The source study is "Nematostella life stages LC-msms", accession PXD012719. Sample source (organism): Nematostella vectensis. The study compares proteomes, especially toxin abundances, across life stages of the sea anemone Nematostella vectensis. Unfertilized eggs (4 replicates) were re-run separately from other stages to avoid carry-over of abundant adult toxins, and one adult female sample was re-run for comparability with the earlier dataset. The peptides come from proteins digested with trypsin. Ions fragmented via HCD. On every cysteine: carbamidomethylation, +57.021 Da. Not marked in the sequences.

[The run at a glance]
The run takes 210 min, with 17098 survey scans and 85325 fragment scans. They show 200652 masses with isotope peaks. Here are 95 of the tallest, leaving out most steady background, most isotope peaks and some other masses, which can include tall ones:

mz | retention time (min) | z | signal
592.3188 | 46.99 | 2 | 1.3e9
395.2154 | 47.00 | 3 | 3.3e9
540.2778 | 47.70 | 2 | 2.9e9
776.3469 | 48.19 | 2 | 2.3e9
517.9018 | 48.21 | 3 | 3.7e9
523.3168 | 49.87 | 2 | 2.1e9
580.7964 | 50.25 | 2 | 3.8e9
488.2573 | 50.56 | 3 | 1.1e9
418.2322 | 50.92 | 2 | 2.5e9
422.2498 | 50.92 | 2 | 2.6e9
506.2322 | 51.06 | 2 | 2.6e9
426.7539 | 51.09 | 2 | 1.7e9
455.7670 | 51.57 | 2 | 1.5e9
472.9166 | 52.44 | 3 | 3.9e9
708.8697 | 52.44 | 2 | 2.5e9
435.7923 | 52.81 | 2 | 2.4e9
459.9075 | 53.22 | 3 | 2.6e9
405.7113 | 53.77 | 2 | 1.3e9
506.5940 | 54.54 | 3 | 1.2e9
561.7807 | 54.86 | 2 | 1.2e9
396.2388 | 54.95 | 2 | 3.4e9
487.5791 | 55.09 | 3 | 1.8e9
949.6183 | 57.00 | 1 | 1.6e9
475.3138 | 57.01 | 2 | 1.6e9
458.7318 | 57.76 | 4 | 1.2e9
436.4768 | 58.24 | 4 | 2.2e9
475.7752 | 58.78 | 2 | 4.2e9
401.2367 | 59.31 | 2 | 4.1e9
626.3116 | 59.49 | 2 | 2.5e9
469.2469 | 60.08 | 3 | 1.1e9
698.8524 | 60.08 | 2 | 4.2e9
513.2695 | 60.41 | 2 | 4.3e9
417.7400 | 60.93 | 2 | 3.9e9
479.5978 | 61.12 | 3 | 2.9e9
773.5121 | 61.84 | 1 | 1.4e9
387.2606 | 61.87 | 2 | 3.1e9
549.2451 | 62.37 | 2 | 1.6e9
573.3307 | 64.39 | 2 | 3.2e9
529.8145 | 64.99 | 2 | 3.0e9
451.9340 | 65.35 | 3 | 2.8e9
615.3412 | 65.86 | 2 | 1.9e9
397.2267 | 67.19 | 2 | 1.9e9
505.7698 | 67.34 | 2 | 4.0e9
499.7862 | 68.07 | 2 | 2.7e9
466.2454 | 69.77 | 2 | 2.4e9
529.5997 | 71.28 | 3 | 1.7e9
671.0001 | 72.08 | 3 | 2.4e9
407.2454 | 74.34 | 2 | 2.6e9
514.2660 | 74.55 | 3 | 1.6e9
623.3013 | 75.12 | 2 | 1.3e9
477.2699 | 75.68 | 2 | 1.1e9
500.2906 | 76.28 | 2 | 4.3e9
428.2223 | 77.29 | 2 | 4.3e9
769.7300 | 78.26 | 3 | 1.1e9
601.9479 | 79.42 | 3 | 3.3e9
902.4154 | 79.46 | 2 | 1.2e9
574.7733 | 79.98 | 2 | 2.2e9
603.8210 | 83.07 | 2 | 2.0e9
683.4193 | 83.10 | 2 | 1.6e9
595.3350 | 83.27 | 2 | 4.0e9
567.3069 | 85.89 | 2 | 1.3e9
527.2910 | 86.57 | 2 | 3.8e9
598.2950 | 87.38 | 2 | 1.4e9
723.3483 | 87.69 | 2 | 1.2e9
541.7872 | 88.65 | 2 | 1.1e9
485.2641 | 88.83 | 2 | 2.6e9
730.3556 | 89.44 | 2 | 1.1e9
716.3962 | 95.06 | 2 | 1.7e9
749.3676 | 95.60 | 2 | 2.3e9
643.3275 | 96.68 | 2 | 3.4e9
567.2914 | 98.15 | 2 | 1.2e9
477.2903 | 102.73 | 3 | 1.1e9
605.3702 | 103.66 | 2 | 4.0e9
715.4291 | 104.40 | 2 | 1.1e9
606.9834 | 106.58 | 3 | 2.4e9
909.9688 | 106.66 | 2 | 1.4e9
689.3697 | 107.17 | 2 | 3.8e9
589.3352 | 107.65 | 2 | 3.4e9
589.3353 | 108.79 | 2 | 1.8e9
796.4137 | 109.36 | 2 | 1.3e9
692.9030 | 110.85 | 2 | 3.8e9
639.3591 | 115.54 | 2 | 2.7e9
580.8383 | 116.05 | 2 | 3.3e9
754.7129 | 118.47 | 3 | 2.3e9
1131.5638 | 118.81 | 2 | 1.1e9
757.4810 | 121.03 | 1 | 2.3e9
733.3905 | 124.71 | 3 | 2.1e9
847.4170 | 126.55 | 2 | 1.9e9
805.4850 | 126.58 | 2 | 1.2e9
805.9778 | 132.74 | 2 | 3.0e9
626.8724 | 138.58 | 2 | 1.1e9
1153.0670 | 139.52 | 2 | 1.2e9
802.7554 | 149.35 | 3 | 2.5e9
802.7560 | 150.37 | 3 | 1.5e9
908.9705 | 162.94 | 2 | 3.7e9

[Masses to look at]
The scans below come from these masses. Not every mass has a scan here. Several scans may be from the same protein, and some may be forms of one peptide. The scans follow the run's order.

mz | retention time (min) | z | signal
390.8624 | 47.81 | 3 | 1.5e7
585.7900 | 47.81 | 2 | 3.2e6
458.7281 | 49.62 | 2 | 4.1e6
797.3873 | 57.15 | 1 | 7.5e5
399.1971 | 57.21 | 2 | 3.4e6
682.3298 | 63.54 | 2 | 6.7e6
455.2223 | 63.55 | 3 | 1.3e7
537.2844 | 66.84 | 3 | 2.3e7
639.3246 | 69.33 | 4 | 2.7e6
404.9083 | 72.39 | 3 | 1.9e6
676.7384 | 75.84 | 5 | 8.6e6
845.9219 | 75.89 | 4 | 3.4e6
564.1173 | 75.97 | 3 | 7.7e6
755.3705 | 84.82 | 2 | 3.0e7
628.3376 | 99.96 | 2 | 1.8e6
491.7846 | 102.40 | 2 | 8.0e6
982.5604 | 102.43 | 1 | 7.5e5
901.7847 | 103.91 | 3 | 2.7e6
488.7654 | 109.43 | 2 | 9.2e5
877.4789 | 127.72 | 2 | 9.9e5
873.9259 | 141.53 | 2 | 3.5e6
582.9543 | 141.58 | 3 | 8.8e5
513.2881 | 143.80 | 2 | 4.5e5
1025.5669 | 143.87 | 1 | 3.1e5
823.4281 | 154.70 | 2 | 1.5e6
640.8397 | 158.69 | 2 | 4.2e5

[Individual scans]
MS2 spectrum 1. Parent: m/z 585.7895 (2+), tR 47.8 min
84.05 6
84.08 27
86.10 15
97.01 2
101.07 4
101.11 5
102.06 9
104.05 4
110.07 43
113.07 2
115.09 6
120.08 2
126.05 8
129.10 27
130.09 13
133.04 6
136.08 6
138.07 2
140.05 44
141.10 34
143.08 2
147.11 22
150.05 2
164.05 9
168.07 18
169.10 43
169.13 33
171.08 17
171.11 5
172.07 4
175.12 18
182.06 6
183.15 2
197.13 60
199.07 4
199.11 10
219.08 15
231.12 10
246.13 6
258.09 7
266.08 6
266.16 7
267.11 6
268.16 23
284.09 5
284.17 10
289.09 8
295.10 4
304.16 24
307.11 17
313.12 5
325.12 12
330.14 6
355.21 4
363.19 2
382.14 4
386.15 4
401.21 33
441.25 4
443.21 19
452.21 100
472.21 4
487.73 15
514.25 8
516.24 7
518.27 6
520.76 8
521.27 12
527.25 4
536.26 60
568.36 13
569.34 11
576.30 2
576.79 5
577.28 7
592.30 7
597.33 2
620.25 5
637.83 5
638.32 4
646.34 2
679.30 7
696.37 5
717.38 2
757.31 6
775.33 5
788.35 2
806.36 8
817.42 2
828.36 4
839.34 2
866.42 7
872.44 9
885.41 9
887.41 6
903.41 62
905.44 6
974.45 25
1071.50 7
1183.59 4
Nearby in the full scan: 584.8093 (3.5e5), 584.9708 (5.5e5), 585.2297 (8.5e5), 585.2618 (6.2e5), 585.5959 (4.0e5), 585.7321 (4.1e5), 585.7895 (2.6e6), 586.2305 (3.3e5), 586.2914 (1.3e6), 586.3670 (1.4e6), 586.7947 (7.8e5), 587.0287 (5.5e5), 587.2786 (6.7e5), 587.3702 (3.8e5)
Leading candidate: VPAPCQYAHK (confidence 0.99)
Peak labels: 84.05 Imm-Q-NH3, 84.08 Imm-K-NH3, 101.07 Imm-Q, 101.11 Imm-K, 110.07 Imm-H, 129.10 y1-H2O, 130.09 y1-NH3, 133.04 Imm-C(cam), 136.08 Imm-Y, 141.10 int PA-CO, 147.11 y1, 169.10 int PA, 169.13 a2, 197.13 b2, 258.09 int PC, 266.16 y2-H2O, 268.16 b3, 284.17 y2, 289.09 int CQ, 355.21 y3, 386.15 int PCQ, 452.21 y7++, 487.73 y8++, 518.27 y4, 536.26 y9++, 576.79 p-H2O++, 577.28 p-NH3++, 620.25 int PCQYA, 757.31 int PCQYAH, 806.36 y6, 887.41 b8, 903.41 y7, 974.45 y8, 1071.50 y9

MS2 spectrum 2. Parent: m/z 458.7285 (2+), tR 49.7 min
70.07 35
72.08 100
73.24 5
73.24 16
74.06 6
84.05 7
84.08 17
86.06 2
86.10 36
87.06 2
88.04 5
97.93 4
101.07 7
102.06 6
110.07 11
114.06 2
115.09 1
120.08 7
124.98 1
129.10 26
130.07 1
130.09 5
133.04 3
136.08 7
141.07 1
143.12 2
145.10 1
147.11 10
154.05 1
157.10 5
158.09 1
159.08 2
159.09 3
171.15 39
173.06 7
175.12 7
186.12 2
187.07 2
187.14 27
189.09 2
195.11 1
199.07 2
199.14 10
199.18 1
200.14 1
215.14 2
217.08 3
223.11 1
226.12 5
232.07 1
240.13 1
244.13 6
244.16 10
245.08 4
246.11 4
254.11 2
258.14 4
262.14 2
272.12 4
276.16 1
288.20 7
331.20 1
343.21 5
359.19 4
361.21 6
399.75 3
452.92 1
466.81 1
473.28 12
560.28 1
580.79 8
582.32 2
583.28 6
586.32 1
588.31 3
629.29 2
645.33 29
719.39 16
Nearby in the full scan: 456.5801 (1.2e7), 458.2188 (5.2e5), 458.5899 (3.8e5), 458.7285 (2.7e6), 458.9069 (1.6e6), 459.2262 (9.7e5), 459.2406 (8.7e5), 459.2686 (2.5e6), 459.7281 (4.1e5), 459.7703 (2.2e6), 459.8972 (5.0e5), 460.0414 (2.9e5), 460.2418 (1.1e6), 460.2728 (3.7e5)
Leading candidate: DGVGDGQLR (confidence 0.99)
Peak labels: 72.08 Imm-V, 84.05 Imm-Q-NH3, 86.10 Imm-L/I, 88.04 a1, 101.07 Imm-Q, 158.09 y1-NH3, 173.06 b2, 175.12 y1, 244.13 a3, 254.11 b3-H2O, 272.12 b3, 288.20 y2, 473.28 y4, 588.31 y5, 645.33 y6

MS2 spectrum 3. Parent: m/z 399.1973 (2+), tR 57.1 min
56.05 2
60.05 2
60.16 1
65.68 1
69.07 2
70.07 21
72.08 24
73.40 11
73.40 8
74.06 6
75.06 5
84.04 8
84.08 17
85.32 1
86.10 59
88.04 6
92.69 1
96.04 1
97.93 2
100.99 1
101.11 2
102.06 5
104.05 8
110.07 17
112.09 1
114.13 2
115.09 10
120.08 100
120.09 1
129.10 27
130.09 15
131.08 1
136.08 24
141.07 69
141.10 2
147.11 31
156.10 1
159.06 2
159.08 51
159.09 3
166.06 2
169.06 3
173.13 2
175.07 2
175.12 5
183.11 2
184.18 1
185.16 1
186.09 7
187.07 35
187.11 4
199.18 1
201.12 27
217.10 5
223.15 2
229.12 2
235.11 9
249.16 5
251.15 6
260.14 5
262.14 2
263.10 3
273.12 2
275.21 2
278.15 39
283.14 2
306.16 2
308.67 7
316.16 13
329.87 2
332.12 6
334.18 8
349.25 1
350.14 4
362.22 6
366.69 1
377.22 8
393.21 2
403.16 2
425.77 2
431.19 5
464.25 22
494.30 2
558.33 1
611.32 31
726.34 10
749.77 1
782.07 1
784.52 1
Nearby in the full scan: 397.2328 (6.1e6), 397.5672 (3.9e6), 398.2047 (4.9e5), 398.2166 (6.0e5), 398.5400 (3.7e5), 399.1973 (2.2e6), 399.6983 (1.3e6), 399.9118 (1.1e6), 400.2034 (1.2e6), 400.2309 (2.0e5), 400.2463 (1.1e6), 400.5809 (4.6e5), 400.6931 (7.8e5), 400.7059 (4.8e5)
Leading candidate: ADFSVMK (confidence 0.99)
Peak labels: 60.05 Imm-S, 72.08 Imm-V, 84.08 Imm-K-NH3, 88.04 Imm-D, 101.11 Imm-K, 104.05 Imm-M, 120.08 Imm-F, 129.10 y1-H2O, 130.09 y1-NH3, 147.11 y1, 159.08 a2, 169.06 b2-H2O, 187.07 b2, 187.11 int SV, 217.10 int FS-H2O, 235.11 int FS, 260.14 y2-H2O, 263.10 int DF, 278.15 y2, 306.16 y5++, 316.16 int FSV-H2O, 334.18 int FSV, 377.22 y3, 403.16 b4-H2O, 464.25 y4, 611.32 y5, 726.34 y6

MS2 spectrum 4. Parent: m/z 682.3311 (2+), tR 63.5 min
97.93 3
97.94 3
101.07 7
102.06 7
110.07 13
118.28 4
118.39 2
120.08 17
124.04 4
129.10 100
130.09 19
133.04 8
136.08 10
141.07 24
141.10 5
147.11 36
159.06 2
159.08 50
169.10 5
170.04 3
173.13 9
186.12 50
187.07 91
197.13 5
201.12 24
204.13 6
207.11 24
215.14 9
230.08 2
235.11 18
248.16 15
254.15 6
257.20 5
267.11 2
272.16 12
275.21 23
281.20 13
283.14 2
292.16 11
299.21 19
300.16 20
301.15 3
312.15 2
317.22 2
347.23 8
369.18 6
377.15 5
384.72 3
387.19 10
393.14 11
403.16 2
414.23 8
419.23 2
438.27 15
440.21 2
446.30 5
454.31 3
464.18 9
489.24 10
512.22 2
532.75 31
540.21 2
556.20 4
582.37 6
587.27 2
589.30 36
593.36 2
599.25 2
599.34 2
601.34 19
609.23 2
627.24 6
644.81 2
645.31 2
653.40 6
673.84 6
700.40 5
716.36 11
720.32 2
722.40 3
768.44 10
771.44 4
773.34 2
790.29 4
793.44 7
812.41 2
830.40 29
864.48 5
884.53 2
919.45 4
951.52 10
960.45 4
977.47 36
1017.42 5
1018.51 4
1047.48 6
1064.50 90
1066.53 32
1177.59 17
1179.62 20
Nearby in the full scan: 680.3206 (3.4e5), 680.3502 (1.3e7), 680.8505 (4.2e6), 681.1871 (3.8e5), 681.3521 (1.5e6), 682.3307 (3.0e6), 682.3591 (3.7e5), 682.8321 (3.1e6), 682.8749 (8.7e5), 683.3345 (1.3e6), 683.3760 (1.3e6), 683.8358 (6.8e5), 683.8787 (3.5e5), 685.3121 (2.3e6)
Leading candidate: GEISFNDYYKK (confidence 0.99)
Peak labels: 102.06 Imm-E, 120.08 Imm-F, 129.10 y1-H2O, 130.09 y1-NH3, 136.08 Imm-Y, 147.11 y1, 159.08 a2, 173.13 int IS-CO, 187.07 b2, 201.12 int IS, 207.11 int SF-CO, 230.08 int ND, 235.11 int SF, 257.20 y2-H2O, 272.16 a3, 275.21 y2, 292.16 int YK, 300.16 b3, 369.18 b4-H2O, 377.15 int FND, 387.19 b4, 393.14 int NDY, 438.27 y3, 464.18 int SFND, 489.24 y7++, 532.75 y8++, 540.21 int FNDY, 556.20 int NDYY, 589.30 y9++, 601.34 y4, 644.81 y10-H2O++, 645.31 y10-H2O++ iso1, 716.36 y5, 830.40 y6, 960.45 y7-NH3, 977.47 y7, 1047.48 y8-NH3, 1064.50 y8, 1177.59 y9

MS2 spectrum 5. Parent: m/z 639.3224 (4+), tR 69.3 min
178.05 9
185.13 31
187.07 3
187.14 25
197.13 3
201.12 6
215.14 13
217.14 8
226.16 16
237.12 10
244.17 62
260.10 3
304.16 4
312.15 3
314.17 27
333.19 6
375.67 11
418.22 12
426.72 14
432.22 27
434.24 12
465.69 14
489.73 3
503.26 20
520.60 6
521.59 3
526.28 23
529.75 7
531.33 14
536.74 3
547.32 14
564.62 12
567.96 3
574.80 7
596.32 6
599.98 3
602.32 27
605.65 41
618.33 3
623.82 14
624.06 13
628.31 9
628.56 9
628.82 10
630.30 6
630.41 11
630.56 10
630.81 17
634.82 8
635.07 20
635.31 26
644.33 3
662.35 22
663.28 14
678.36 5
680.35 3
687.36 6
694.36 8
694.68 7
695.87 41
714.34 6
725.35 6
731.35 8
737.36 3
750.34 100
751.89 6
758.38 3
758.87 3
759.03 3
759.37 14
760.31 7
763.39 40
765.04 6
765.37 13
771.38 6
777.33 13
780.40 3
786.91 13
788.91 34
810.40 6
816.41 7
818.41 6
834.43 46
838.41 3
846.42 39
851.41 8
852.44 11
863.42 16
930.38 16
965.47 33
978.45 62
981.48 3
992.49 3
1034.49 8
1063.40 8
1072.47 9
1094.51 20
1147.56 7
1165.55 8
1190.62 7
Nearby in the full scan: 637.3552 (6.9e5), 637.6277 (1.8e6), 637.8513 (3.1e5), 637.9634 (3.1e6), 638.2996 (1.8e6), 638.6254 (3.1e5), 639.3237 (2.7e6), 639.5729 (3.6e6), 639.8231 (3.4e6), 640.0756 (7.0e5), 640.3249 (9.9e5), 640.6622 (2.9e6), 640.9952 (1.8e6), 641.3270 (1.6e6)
Leading candidate: TYRVDDIDWNKRPNSTFTTPK (confidence 0.99)
Peak labels: 226.16 y2-H2O, 237.12 a2, 244.17 y2, 375.67 b6++, 432.22 b7++, 489.73 b8++, 503.26 b4-NH3, 521.59 b12+++, 526.28 y13+++, 564.62 y14+++, 574.80 y10++, 602.32 y15+++, 634.82 p-H2O++++, 635.07 p-NH3++++, 635.31 b5, 687.36 y12-NH3++, 695.87 y12++, 737.36 b18+++, 750.34 b6, 763.39 y7-H2O, 780.40 y13-NH3++, 788.91 y13++, 818.41 y20+++, 846.42 y14++, 863.42 b7, 978.45 b8, 981.48 b16++, 992.49 y9

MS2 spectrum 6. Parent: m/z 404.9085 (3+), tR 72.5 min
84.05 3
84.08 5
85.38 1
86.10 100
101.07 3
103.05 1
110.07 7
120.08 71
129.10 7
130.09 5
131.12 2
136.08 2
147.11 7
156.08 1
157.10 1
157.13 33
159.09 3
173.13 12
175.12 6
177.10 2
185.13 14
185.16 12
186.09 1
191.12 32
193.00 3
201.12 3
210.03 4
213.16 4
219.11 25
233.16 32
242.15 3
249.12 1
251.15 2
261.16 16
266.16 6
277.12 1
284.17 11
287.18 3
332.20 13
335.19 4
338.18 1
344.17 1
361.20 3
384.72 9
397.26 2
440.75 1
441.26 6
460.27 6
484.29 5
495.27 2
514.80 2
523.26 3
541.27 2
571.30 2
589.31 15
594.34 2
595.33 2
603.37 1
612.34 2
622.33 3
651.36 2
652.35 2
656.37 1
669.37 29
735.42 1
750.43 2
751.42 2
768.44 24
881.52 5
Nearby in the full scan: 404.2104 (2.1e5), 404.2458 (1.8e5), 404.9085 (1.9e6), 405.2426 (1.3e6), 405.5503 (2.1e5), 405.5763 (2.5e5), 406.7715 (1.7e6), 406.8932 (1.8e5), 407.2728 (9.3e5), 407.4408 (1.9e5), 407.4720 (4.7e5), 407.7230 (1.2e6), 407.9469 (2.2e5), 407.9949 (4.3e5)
Leading candidate: LAFLVGQSLHK (confidence 0.99)
Peak labels: 84.05 Imm-Q-NH3, 84.08 Imm-K-NH3, 86.10 Imm-L/I, 101.07 Imm-Q, 110.07 Imm-H, 120.08 Imm-F, 129.10 y1-H2O, 130.09 y1-NH3, 147.11 y1, 157.10 int VG, 157.13 a2, 173.13 int SL-CO, 185.13 b2, 185.16 int LV-CO, 186.09 int GQ, 191.12 int AF-CO, 201.12 int SL, 213.16 int LV, 219.11 int AF, 233.16 int FL-CO, 251.15 int LH, 261.16 int FL, 266.16 y2-H2O, 284.17 y2, 332.20 b3, 335.19 y6++, 338.18 int SLH, 384.72 y7++, 397.26 y3, 441.26 y8++, 484.29 y4, 514.80 y9++, 594.34 y5-H2O, 595.33 y5-NH3, 612.34 y5, 651.36 y6-H2O, 652.35 y6-NH3, 669.37 y6, 750.43 y7-H2O, 768.44 y7, 881.52 y8

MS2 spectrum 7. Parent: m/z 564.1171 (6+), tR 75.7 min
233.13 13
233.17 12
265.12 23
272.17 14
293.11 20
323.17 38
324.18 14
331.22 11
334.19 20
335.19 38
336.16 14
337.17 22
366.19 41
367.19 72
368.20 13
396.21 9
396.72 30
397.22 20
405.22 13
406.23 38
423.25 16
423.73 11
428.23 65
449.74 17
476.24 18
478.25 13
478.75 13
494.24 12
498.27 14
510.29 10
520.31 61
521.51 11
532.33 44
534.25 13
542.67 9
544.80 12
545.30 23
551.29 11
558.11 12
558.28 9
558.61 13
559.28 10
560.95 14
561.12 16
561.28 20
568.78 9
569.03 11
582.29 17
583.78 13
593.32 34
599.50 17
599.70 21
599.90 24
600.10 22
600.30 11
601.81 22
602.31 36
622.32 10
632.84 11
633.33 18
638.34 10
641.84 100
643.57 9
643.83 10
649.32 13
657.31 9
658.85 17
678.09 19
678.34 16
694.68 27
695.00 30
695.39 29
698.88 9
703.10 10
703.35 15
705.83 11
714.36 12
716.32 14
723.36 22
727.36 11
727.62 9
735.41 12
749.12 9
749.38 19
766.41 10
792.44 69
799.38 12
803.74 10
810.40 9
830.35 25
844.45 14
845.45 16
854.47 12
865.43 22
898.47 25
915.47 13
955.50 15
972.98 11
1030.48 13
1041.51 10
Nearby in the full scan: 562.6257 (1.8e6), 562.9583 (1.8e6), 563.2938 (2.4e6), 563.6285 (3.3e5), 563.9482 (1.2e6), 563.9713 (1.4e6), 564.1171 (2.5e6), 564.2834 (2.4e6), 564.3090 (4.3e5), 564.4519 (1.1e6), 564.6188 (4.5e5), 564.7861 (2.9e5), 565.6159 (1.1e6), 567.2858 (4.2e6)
Leading candidate: QGTVSPTHYNVIHDTTGLRPDHWQQLSYK as its M+1 isotope (confidence 0.50); anything else (confidence 0.50)
Peak labels: 368.20 b4-H2O, 510.29 y4, 534.25 b10-H2O++, 560.95 p-H2O^6, 561.12 p-NH3^6, 561.28 p-NH3^6 iso1, 583.78 b11-H2O++, 638.34 y5, 649.32 b12++, 694.68 y17+++, 749.38 y6-NH3, 766.41 y6, 915.47 y15++, 972.98 y16++, 1041.51 y17++

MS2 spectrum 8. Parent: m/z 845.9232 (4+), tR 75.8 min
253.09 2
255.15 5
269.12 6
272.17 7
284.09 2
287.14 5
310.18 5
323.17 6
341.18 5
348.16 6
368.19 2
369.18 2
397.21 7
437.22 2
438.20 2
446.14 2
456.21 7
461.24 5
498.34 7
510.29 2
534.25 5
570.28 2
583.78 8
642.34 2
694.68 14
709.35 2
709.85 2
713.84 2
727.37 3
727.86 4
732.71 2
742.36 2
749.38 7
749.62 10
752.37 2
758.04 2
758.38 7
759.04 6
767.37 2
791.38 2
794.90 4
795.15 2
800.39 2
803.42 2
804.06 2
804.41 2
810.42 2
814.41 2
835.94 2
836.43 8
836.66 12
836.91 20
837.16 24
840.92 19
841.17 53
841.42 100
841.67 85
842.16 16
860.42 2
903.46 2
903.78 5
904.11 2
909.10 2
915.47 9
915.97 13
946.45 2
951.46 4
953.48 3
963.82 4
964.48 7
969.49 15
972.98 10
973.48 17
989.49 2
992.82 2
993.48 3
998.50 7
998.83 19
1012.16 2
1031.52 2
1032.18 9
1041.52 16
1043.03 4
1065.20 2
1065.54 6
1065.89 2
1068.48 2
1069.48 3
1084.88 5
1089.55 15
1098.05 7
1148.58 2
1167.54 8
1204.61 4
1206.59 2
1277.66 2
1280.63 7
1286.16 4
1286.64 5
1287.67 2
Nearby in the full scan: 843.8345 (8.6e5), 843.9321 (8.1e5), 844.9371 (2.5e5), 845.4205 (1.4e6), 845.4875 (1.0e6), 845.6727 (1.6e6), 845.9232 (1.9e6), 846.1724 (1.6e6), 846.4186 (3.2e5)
Leading candidate: QGTVSPTHYNVIHDTTGLRPDHWQQLSYK as its M+2 isotope (confidence 0.95)
Peak labels: 269.12 b3-H2O, 287.14 b3, 310.18 y2, 368.19 b4-H2O, 369.18 b4-NH3, 397.21 y3, 456.21 b5-NH3, 510.29 y4, 534.25 b10-H2O++, 570.28 b6, 583.78 b11-H2O++, 694.68 y17+++, 709.35 b13-NH3++, 749.38 y6-NH3, 791.38 b8-NH3, 803.42 y20+++, 814.41 y13++, 840.92 p-H2O++++, 841.17 p-NH3++++, 841.42 p-NH3++++ iso1, 841.67 p-NH3++++ iso2, 903.46 y22+++, 915.47 y15++, 915.97 y15++ iso1, 964.48 y16-NH3++, 969.49 y24+++, 972.98 y16++, 973.48 y16++ iso1, 998.50 y25+++, 998.83 y25+++ iso1, 1031.52 y26+++, 1041.52 y17++, 1065.20 y27+++, 1065.54 y27+++ iso1, 1068.48 b10-NH3, 1069.48 b10-NH3 iso1, 1089.55 y8, 1098.05 y18++, 1167.54 b11-NH3, 1204.61 y20++, 1280.63 b12-NH3, 1286.16 y21++

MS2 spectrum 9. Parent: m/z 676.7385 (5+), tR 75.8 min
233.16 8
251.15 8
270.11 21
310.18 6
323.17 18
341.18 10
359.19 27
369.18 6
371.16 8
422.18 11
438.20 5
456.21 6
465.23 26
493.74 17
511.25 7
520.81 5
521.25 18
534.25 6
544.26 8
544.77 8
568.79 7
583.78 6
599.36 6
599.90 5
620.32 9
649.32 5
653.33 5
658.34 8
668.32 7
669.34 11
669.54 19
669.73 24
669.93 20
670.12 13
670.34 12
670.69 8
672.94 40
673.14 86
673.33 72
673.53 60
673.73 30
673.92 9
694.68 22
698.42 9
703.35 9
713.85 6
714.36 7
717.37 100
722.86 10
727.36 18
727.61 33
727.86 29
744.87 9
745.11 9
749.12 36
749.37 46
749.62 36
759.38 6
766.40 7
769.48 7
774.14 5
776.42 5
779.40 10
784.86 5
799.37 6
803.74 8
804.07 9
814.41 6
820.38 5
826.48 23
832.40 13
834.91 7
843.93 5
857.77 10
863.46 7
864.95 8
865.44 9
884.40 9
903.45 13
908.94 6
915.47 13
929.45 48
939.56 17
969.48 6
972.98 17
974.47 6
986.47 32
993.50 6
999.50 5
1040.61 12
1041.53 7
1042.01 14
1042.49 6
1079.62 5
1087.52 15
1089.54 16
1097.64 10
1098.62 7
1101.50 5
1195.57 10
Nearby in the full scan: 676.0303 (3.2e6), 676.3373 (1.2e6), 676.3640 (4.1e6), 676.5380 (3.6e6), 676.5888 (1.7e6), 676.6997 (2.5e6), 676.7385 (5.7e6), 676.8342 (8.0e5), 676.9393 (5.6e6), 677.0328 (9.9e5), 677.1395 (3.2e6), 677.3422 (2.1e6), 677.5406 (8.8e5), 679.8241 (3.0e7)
Leading candidate: QGTVSPTHYNVIHDTTGLRPDHWQQLSYK as its M+1 isotope (confidence 0.85); anything else (confidence 0.15)
Peak labels: 270.11 b3-NH3, 310.18 y2, 369.18 b4-NH3, 456.21 b5-NH3, 534.25 b10-H2O++, 583.78 b11-H2O++, 649.32 b12++, 653.33 b7-H2O, 672.94 p-H2O^5, 673.14 p-NH3^5, 673.33 p-NH3^5 iso1, 673.53 p-NH3^5 iso2, 673.73 p-NH3^5 iso3, 694.68 y17+++, 749.37 y6-NH3, 766.40 y6, 814.41 y13++, 857.77 y21+++, 864.95 y14++, 903.45 y22+++, 915.47 y15++, 969.48 y24+++, 972.98 y16++, 1041.53 y17++, 1089.54 y8

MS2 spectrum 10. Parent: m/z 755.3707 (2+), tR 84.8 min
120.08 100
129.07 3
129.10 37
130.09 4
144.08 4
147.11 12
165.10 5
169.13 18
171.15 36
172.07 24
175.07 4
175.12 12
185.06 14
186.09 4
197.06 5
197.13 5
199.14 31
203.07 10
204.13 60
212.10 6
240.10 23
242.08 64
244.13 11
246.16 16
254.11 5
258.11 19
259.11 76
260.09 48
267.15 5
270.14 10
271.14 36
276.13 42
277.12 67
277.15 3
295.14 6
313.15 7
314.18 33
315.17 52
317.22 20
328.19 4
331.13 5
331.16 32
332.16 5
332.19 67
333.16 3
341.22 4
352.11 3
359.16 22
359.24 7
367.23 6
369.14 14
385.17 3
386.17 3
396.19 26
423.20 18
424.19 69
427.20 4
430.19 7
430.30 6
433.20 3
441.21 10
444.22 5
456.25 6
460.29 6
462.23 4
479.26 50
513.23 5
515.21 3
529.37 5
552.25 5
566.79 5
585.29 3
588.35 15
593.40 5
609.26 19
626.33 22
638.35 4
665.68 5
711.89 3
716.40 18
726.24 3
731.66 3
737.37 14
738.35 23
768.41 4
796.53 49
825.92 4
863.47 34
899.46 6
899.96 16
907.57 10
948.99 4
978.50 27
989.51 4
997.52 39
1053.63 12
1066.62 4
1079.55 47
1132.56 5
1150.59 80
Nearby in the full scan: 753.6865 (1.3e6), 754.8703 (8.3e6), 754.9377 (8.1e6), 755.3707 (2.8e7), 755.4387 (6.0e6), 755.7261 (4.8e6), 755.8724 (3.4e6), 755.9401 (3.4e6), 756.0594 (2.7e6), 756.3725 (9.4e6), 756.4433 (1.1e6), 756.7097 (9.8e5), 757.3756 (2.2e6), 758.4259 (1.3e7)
Leading candidate: DSGVATDFQQTLAR as its M+1 isotope (confidence 0.99)
Peak labels: 120.08 Imm-F, 175.07 a2, 175.12 y1, 185.06 b2-H2O, 203.07 b2, 242.08 b3-H2O, 244.13 int SGV, 246.16 y2, 260.09 b3, 315.17 int SGVA, 331.16 a4, 359.16 b4, 359.24 y3, 430.19 b5, 460.29 y4, 513.23 b6-H2O, 566.79 y10-H2O++, 588.35 y5, 716.40 y6, 863.47 y7, 978.50 y8, 1079.55 y9, 1132.56 y10-H2O, 1150.59 y10

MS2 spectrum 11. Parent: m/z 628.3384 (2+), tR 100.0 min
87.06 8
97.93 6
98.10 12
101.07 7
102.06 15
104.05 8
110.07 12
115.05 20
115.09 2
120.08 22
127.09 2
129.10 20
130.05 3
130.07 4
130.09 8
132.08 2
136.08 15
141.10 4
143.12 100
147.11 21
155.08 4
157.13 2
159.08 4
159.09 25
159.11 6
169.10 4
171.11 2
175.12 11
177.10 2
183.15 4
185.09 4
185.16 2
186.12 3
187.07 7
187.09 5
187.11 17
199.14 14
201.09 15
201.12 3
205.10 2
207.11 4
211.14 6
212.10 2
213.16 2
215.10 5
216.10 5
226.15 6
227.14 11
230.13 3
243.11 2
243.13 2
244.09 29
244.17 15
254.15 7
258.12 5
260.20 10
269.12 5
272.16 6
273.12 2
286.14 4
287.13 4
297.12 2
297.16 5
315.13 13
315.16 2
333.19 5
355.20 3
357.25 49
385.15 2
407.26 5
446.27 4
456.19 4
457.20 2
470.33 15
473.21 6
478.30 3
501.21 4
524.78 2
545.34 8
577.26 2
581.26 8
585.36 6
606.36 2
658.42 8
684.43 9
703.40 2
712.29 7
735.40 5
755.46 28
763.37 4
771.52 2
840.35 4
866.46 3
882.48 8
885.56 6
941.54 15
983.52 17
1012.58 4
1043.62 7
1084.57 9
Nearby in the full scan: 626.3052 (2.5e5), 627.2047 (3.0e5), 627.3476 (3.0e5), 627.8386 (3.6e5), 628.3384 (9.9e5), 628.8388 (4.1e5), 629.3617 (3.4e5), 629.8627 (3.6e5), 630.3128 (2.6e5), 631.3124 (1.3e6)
Leading candidate: GGEAWAVDIPLK (confidence 0.99)
Peak labels: 87.06 a2, 102.06 Imm-E, 115.05 b2, 129.10 y1-H2O, 130.09 y1-NH3, 147.11 y1, 159.09 Imm-W, 216.10 a3, 244.09 b3, 260.20 y2, 286.14 int AVD, 287.13 a4, 297.12 b4-H2O, 315.13 b4, 357.25 y3, 470.33 y4, 473.21 a5, 501.21 b5, 585.36 y5, 684.43 y6, 755.46 y7, 941.54 y8, 1012.58 y9

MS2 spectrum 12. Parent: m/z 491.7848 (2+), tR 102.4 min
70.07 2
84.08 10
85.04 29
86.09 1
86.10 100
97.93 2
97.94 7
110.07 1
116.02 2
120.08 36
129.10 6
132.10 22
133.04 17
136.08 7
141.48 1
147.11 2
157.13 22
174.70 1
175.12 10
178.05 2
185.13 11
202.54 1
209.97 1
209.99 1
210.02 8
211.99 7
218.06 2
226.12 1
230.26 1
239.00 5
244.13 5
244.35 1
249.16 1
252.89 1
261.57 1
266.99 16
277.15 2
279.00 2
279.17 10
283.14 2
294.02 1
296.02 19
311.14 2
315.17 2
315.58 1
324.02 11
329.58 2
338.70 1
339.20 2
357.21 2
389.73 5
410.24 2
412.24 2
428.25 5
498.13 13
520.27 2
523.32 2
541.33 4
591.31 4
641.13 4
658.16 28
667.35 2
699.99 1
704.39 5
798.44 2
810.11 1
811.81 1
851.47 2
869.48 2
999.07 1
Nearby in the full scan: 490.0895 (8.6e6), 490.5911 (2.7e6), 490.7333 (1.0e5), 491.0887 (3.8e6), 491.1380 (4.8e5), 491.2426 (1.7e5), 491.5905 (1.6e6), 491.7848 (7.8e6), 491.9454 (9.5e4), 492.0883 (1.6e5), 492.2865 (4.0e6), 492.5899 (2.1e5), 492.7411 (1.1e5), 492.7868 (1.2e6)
Leading candidate: LADKLYFL (confidence 0.99)
Peak labels: 84.08 Imm-K-NH3, 86.10 Imm-L/I, 120.08 Imm-F, 132.10 y1, 136.08 Imm-Y, 157.13 a2, 185.13 b2, 244.13 int DK, 249.16 int LY-CO, 277.15 int LY, 279.17 y2, 283.14 int YF-CO, 311.14 int YF, 315.17 int ADK, 357.21 int DKL, 410.24 b4-H2O, 428.25 b4, 520.27 int DKLY, 523.32 b5-H2O, 541.33 b5, 704.39 b6, 798.44 y6, 851.47 b7, 869.48 y7

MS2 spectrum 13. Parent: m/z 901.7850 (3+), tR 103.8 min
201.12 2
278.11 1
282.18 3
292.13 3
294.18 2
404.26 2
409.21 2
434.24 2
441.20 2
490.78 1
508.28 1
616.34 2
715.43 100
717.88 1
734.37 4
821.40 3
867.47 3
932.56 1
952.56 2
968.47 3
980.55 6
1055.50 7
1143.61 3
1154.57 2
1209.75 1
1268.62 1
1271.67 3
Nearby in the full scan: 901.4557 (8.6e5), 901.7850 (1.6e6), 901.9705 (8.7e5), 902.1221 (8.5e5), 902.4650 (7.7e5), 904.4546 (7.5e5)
Leading candidate: LETRPQAAIYQYNVSFSPEVDFK as its M+1 isotope (confidence 0.95)
Peak labels: 294.18 y2, 409.21 y3, 434.24 b8++, 441.20 int PEVD, 490.78 b9++, 508.28 y4, 717.88 b12++, 734.37 y6, 821.40 y7, 867.47 b8, 952.56 a9, 968.47 y8, 980.55 b9, 1055.50 y9, 1143.61 b10, 1154.57 y10, 1268.62 y11, 1271.67 b11

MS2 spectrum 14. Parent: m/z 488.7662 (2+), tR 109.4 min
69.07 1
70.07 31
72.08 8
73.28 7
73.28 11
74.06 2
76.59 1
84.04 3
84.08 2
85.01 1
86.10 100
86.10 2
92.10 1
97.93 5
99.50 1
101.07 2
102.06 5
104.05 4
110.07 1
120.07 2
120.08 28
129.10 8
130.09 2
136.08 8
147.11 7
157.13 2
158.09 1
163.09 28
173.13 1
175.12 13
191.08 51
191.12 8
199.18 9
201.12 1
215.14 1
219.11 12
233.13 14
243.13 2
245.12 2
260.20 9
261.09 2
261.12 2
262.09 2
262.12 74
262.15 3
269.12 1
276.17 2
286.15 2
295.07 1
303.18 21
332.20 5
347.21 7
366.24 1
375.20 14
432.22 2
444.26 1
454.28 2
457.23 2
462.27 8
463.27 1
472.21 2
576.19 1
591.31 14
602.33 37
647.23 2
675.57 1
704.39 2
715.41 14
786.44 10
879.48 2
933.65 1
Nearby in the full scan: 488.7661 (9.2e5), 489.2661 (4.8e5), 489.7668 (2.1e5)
Leading candidate: (+43.01)-FALIGEQR (confidence 0.90)
Peak labels: 84.04 Imm-E-H2O, 86.10 Imm-L/I, 101.07 Imm-Q, 102.06 Imm-E, 120.08 Imm-F, 158.09 y1-NH3, 163.09 a1, 175.12 y1, 191.08 b1, 245.12 y4++, 262.12 b2, 286.15 y2-NH3, 303.18 y2, 347.21 a3, 375.20 b3, 432.22 y3, 472.21 y4-NH3, 602.33 y5, 715.41 y6, 786.44 y7

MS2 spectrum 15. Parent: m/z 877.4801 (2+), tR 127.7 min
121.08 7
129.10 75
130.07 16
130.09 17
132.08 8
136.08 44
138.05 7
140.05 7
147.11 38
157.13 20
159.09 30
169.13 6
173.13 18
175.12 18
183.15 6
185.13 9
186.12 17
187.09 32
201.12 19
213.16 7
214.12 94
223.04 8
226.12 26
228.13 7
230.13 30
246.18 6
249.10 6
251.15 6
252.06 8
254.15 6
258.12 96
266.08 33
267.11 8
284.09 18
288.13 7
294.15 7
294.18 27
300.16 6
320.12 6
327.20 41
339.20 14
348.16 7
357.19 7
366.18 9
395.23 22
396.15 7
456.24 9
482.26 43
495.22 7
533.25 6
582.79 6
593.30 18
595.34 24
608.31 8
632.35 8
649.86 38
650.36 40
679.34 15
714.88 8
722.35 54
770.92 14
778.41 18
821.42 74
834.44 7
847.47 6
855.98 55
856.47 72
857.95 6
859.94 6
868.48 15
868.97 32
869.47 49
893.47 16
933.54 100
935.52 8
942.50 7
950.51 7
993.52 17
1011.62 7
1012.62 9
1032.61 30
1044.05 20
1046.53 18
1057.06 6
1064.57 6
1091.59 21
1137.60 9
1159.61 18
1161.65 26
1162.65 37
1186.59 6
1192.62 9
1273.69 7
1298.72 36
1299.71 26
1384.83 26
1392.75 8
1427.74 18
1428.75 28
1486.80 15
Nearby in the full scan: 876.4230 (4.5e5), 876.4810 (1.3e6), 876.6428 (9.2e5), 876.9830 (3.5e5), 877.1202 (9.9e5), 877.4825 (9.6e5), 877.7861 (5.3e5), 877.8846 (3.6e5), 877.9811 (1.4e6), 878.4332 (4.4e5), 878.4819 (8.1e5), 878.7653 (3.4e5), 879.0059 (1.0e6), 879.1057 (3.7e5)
Leading candidate: (+43.01)-AVIEHEVPQILSTFK (confidence 0.80); anything else (confidence 0.20)
Peak labels: 129.10 y1-H2O, 130.09 y1-NH3, 147.11 y1, 186.12 a2, 214.12 b2, 294.18 y2, 327.20 b3, 339.20 int PQI, 348.16 int HEV-H2O, 366.18 int HEV, 395.23 y3, 396.15 int EHE, 456.24 b4, 482.26 y4, 495.22 int EHEV, 593.30 b5, 595.34 y5, 649.86 y11++, 650.36 y11++ iso1, 722.35 b6, 770.92 y13++, 821.42 b7, 868.48 p-H2O++, 868.97 p-NH3++, 869.47 p-NH3++ iso1, 933.54 y8, 1032.61 y9, 1046.53 b9, 1159.61 b10, 1161.65 y10

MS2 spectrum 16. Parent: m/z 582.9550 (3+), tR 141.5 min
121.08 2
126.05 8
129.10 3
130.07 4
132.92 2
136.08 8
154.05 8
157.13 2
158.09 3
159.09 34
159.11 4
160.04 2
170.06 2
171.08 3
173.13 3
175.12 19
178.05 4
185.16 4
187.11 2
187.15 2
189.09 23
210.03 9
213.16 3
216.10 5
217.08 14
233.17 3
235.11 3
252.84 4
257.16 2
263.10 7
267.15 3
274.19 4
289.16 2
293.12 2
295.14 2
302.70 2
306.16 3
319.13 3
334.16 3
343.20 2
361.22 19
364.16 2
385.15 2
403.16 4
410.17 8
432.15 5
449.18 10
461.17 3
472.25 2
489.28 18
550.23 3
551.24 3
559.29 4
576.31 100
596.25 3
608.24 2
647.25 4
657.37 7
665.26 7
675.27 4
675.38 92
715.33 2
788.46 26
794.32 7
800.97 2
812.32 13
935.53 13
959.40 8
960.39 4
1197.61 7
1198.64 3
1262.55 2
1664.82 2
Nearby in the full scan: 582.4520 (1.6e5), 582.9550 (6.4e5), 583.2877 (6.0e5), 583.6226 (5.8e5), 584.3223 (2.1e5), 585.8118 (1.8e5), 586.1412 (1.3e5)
Leading candidate: SEWFDFFIVSQSVR (confidence 0.99)
Peak labels: 158.09 y1-NH3, 159.09 Imm-W, 159.11 int VS-CO, 175.12 y1, 185.16 int IV-CO, 187.11 int VS, 189.09 a2, 213.16 int IV, 216.10 int SQ, 217.08 b2, 235.11 int FD-CO, 257.16 y2-NH3, 263.10 int FD, 267.15 int FF-CO, 274.19 y2, 295.14 int FF, 306.16 int WF-CO, 334.16 int WF, 361.22 y3, 385.15 b3-H2O, 403.16 b3, 410.17 int FDF, 449.18 int WFD, 472.25 y4-NH3, 489.28 y4, 550.23 b4, 559.29 y5-NH3, 576.31 y5, 596.25 int WFDF, 647.25 b5-H2O, 657.37 y6-H2O, 665.26 b5, 675.38 y6, 788.46 y7, 794.32 b6-H2O, 812.32 b6, 935.53 y8

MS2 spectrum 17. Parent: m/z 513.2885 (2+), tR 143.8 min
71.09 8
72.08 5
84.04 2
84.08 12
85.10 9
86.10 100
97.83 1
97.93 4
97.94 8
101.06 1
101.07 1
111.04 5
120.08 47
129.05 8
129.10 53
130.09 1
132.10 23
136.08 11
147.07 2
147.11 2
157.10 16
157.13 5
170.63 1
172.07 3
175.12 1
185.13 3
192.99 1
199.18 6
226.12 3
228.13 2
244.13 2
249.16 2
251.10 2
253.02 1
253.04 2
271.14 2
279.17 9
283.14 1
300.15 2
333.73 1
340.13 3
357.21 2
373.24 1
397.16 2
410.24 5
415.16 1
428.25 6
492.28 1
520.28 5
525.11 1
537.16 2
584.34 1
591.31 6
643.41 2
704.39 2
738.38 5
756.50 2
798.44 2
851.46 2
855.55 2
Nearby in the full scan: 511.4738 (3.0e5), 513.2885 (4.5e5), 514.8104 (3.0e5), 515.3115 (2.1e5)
Relative to scan 12, this peptide measures about 43.01 Da heavier. Shared peaks include scan 12's y1, y2 and y6. Shifted by that mass: that scan's b2 to 228.13, b5 to 584.34.
Leading candidate: (+43.01)-LADKLYFL (confidence 0.90)
Peak labels: 84.08 Imm-K-NH3, 86.10 Imm-L/I, 120.08 Imm-F, 129.10 a1, 132.10 y1, 136.08 Imm-Y, 157.10 b1, 228.13 b2, 244.13 int DK, 279.17 y2, 357.21 int DKL, 428.25 int ADKL, 520.28 int DKLY, 584.34 b5, 798.44 y6, 851.46 y7-H2O

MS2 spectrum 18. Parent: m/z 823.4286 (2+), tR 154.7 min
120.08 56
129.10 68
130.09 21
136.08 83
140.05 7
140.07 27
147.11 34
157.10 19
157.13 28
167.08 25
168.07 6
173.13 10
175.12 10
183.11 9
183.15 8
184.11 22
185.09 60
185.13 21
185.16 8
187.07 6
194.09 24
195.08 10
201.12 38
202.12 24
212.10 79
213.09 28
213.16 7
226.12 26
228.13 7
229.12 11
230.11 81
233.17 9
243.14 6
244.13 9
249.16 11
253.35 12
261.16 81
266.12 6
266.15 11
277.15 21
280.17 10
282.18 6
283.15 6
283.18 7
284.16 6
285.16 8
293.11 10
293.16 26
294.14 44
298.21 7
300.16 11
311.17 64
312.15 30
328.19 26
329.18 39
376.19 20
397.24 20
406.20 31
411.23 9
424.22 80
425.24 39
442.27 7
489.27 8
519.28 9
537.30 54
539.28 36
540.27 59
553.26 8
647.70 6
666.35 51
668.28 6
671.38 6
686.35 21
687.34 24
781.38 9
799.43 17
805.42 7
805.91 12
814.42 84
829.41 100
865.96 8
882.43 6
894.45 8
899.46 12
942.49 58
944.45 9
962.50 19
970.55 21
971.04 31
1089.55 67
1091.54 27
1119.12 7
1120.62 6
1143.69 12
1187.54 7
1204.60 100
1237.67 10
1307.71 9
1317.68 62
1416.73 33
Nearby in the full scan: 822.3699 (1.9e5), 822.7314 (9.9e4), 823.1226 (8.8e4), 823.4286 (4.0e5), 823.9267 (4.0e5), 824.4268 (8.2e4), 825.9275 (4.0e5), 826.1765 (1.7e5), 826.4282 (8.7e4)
Leading candidate: QTVLDFLYELYNK (confidence 0.99)
Peak labels: 120.08 Imm-F, 129.10 y1-H2O, 130.09 y1-NH3, 136.08 Imm-Y, 147.11 y1, 173.13 int TV-CO, 183.11 int TV-H2O, 185.16 int VL-CO, 201.12 int TV, 202.12 a2, 212.10 b2-H2O, 213.09 b2-NH3, 213.16 int VL, 229.12 int LD, 230.11 b2, 244.13 y2-NH3, 249.16 int LY-CO, 261.16 y2, 277.15 int LY, 293.11 int YE, 311.17 b3-H2O, 312.15 b3-NH3, 328.19 int VLD, 329.18 b3, 376.19 int LDF, 406.20 y6-H2O++, 424.22 y3, 425.24 b4-NH3, 442.27 b4, 489.27 int LDFL, 519.28 int LYEL, 537.30 y4, 539.28 b5-H2O, 540.27 b5-NH3, 553.26 int FLYE, 666.35 y5, 686.35 b6-H2O, 687.34 b6-NH3, 799.43 b7-H2O, 814.42 p-H2O++, 829.41 y6, 942.49 y7, 962.50 b8-H2O, 1089.55 y8, 1091.54 b9-H2O, 1204.60 y9, 1317.68 y10, 1416.73 y11

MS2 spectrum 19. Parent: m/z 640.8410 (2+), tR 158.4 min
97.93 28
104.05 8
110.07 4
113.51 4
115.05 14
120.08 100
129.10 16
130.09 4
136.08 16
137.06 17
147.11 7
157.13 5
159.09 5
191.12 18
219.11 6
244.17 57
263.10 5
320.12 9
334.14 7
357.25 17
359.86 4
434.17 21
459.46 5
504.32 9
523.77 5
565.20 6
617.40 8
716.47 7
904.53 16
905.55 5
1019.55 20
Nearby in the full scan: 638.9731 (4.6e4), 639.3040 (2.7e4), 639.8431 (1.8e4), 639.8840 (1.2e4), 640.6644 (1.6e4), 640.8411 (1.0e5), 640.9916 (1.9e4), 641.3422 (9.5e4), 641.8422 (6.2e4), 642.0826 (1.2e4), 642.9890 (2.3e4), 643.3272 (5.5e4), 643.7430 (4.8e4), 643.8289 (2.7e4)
Leading candidate: (+43.01)-AFDGMVLFLPK (confidence 0.90)
Peak labels: 104.05 Imm-M, 115.05 b1, 120.08 Imm-F, 129.10 y1-H2O, 130.09 y1-NH3, 147.11 y1, 244.17 y2, 263.10 int FD, 320.12 int FDG, 357.25 y3, 434.17 b4, 504.32 y4, 565.20 b5, 617.40 y5, 716.47 y6, 904.53 y8, 1019.55 y9

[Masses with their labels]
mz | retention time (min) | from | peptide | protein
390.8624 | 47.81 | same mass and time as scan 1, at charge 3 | VPAPCQYAHK | Piwi1 (A0A286RTH9)
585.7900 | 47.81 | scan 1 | VPAPCQYAHK | Piwi1 (A0A286RTH9)
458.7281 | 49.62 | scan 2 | DGVGDGQLR | Piwi1 (A0A286RTH9)
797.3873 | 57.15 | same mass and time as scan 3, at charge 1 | ADFSVMK | Piwi1 (A0A286RTH9)
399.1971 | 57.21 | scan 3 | ADFSVMK | Piwi1 (A0A286RTH9)
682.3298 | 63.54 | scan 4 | GEISFNDYYKK | Piwi1 (A0A286RTH9)
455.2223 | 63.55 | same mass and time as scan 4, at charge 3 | GEISFNDYYKK | Piwi1 (A0A286RTH9)
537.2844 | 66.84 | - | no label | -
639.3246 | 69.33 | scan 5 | TYRVDDIDWNKRPNSTFTTPK | Piwi1 (A0A286RTH9)
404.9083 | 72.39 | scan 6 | LAFLVGQSLHK | Piwi1 (A0A286RTH9)
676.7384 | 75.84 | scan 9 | QGTVSPTHYNVIHDTTGLRPDHWQQLSYK as its M+1 isotope | Piwi1 (A0A286RTH9)
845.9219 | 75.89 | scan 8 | QGTVSPTHYNVIHDTTGLRPDHWQQLSYK as its M+2 isotope | Piwi1 (A0A286RTH9)
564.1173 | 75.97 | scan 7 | QGTVSPTHYNVIHDTTGLRPDHWQQLSYK as its M+1 isotope (uncertain) | Piwi1 (A0A286RTH9), if the peptide is right
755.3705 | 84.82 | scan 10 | DSGVATDFQQTLAR as its M+1 isotope | Piwi1 (A0A286RTH9)
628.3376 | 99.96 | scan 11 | GGEAWAVDIPLK | Piwi1 (A0A286RTH9)
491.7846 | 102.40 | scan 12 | LADKLYFL | Piwi1 (A0A286RTH9)
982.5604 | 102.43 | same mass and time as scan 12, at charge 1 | LADKLYFL | Piwi1 (A0A286RTH9)
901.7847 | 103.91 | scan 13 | LETRPQAAIYQYNVSFSPEVDFK as its M+1 isotope | Piwi1 (A0A286RTH9)
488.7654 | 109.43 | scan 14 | (+43.01)-FALIGEQR | Piwi1 (A0A286RTH9)
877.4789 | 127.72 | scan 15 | (+43.01)-AVIEHEVPQILSTFK (uncertain) | Piwi1 (A0A286RTH9), if the peptide is right
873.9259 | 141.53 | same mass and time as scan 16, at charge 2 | SEWFDFFIVSQSVR | Piwi1 (A0A286RTH9)
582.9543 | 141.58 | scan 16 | SEWFDFFIVSQSVR | Piwi1 (A0A286RTH9)
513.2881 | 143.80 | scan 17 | (+43.01)-LADKLYFL | Piwi1 (A0A286RTH9)
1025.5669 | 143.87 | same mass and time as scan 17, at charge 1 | (+43.01)-LADKLYFL | Piwi1 (A0A286RTH9)
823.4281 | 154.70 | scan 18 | QTVLDFLYELYNK | Piwi1 (A0A286RTH9)
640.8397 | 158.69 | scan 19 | (+43.01)-AFDGMVLFLPK | Piwi1 (A0A286RTH9)

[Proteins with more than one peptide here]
- Scans 1, 2, 3, 4, 5, 6, 8, 9, 10, 11, 12, 13, 14, 16, 17, 18 and 19: 15 peptides of Piwi1 (A0A286RTH9). These scans cover residues 121-143, 147-154, 162-172, 281-293, 321-352, 406-412, 512-525, 623-634, 712-720, 787-829, 843-863 and 869-876 of its 876 residues. Scans 7 and 15 may belong here too.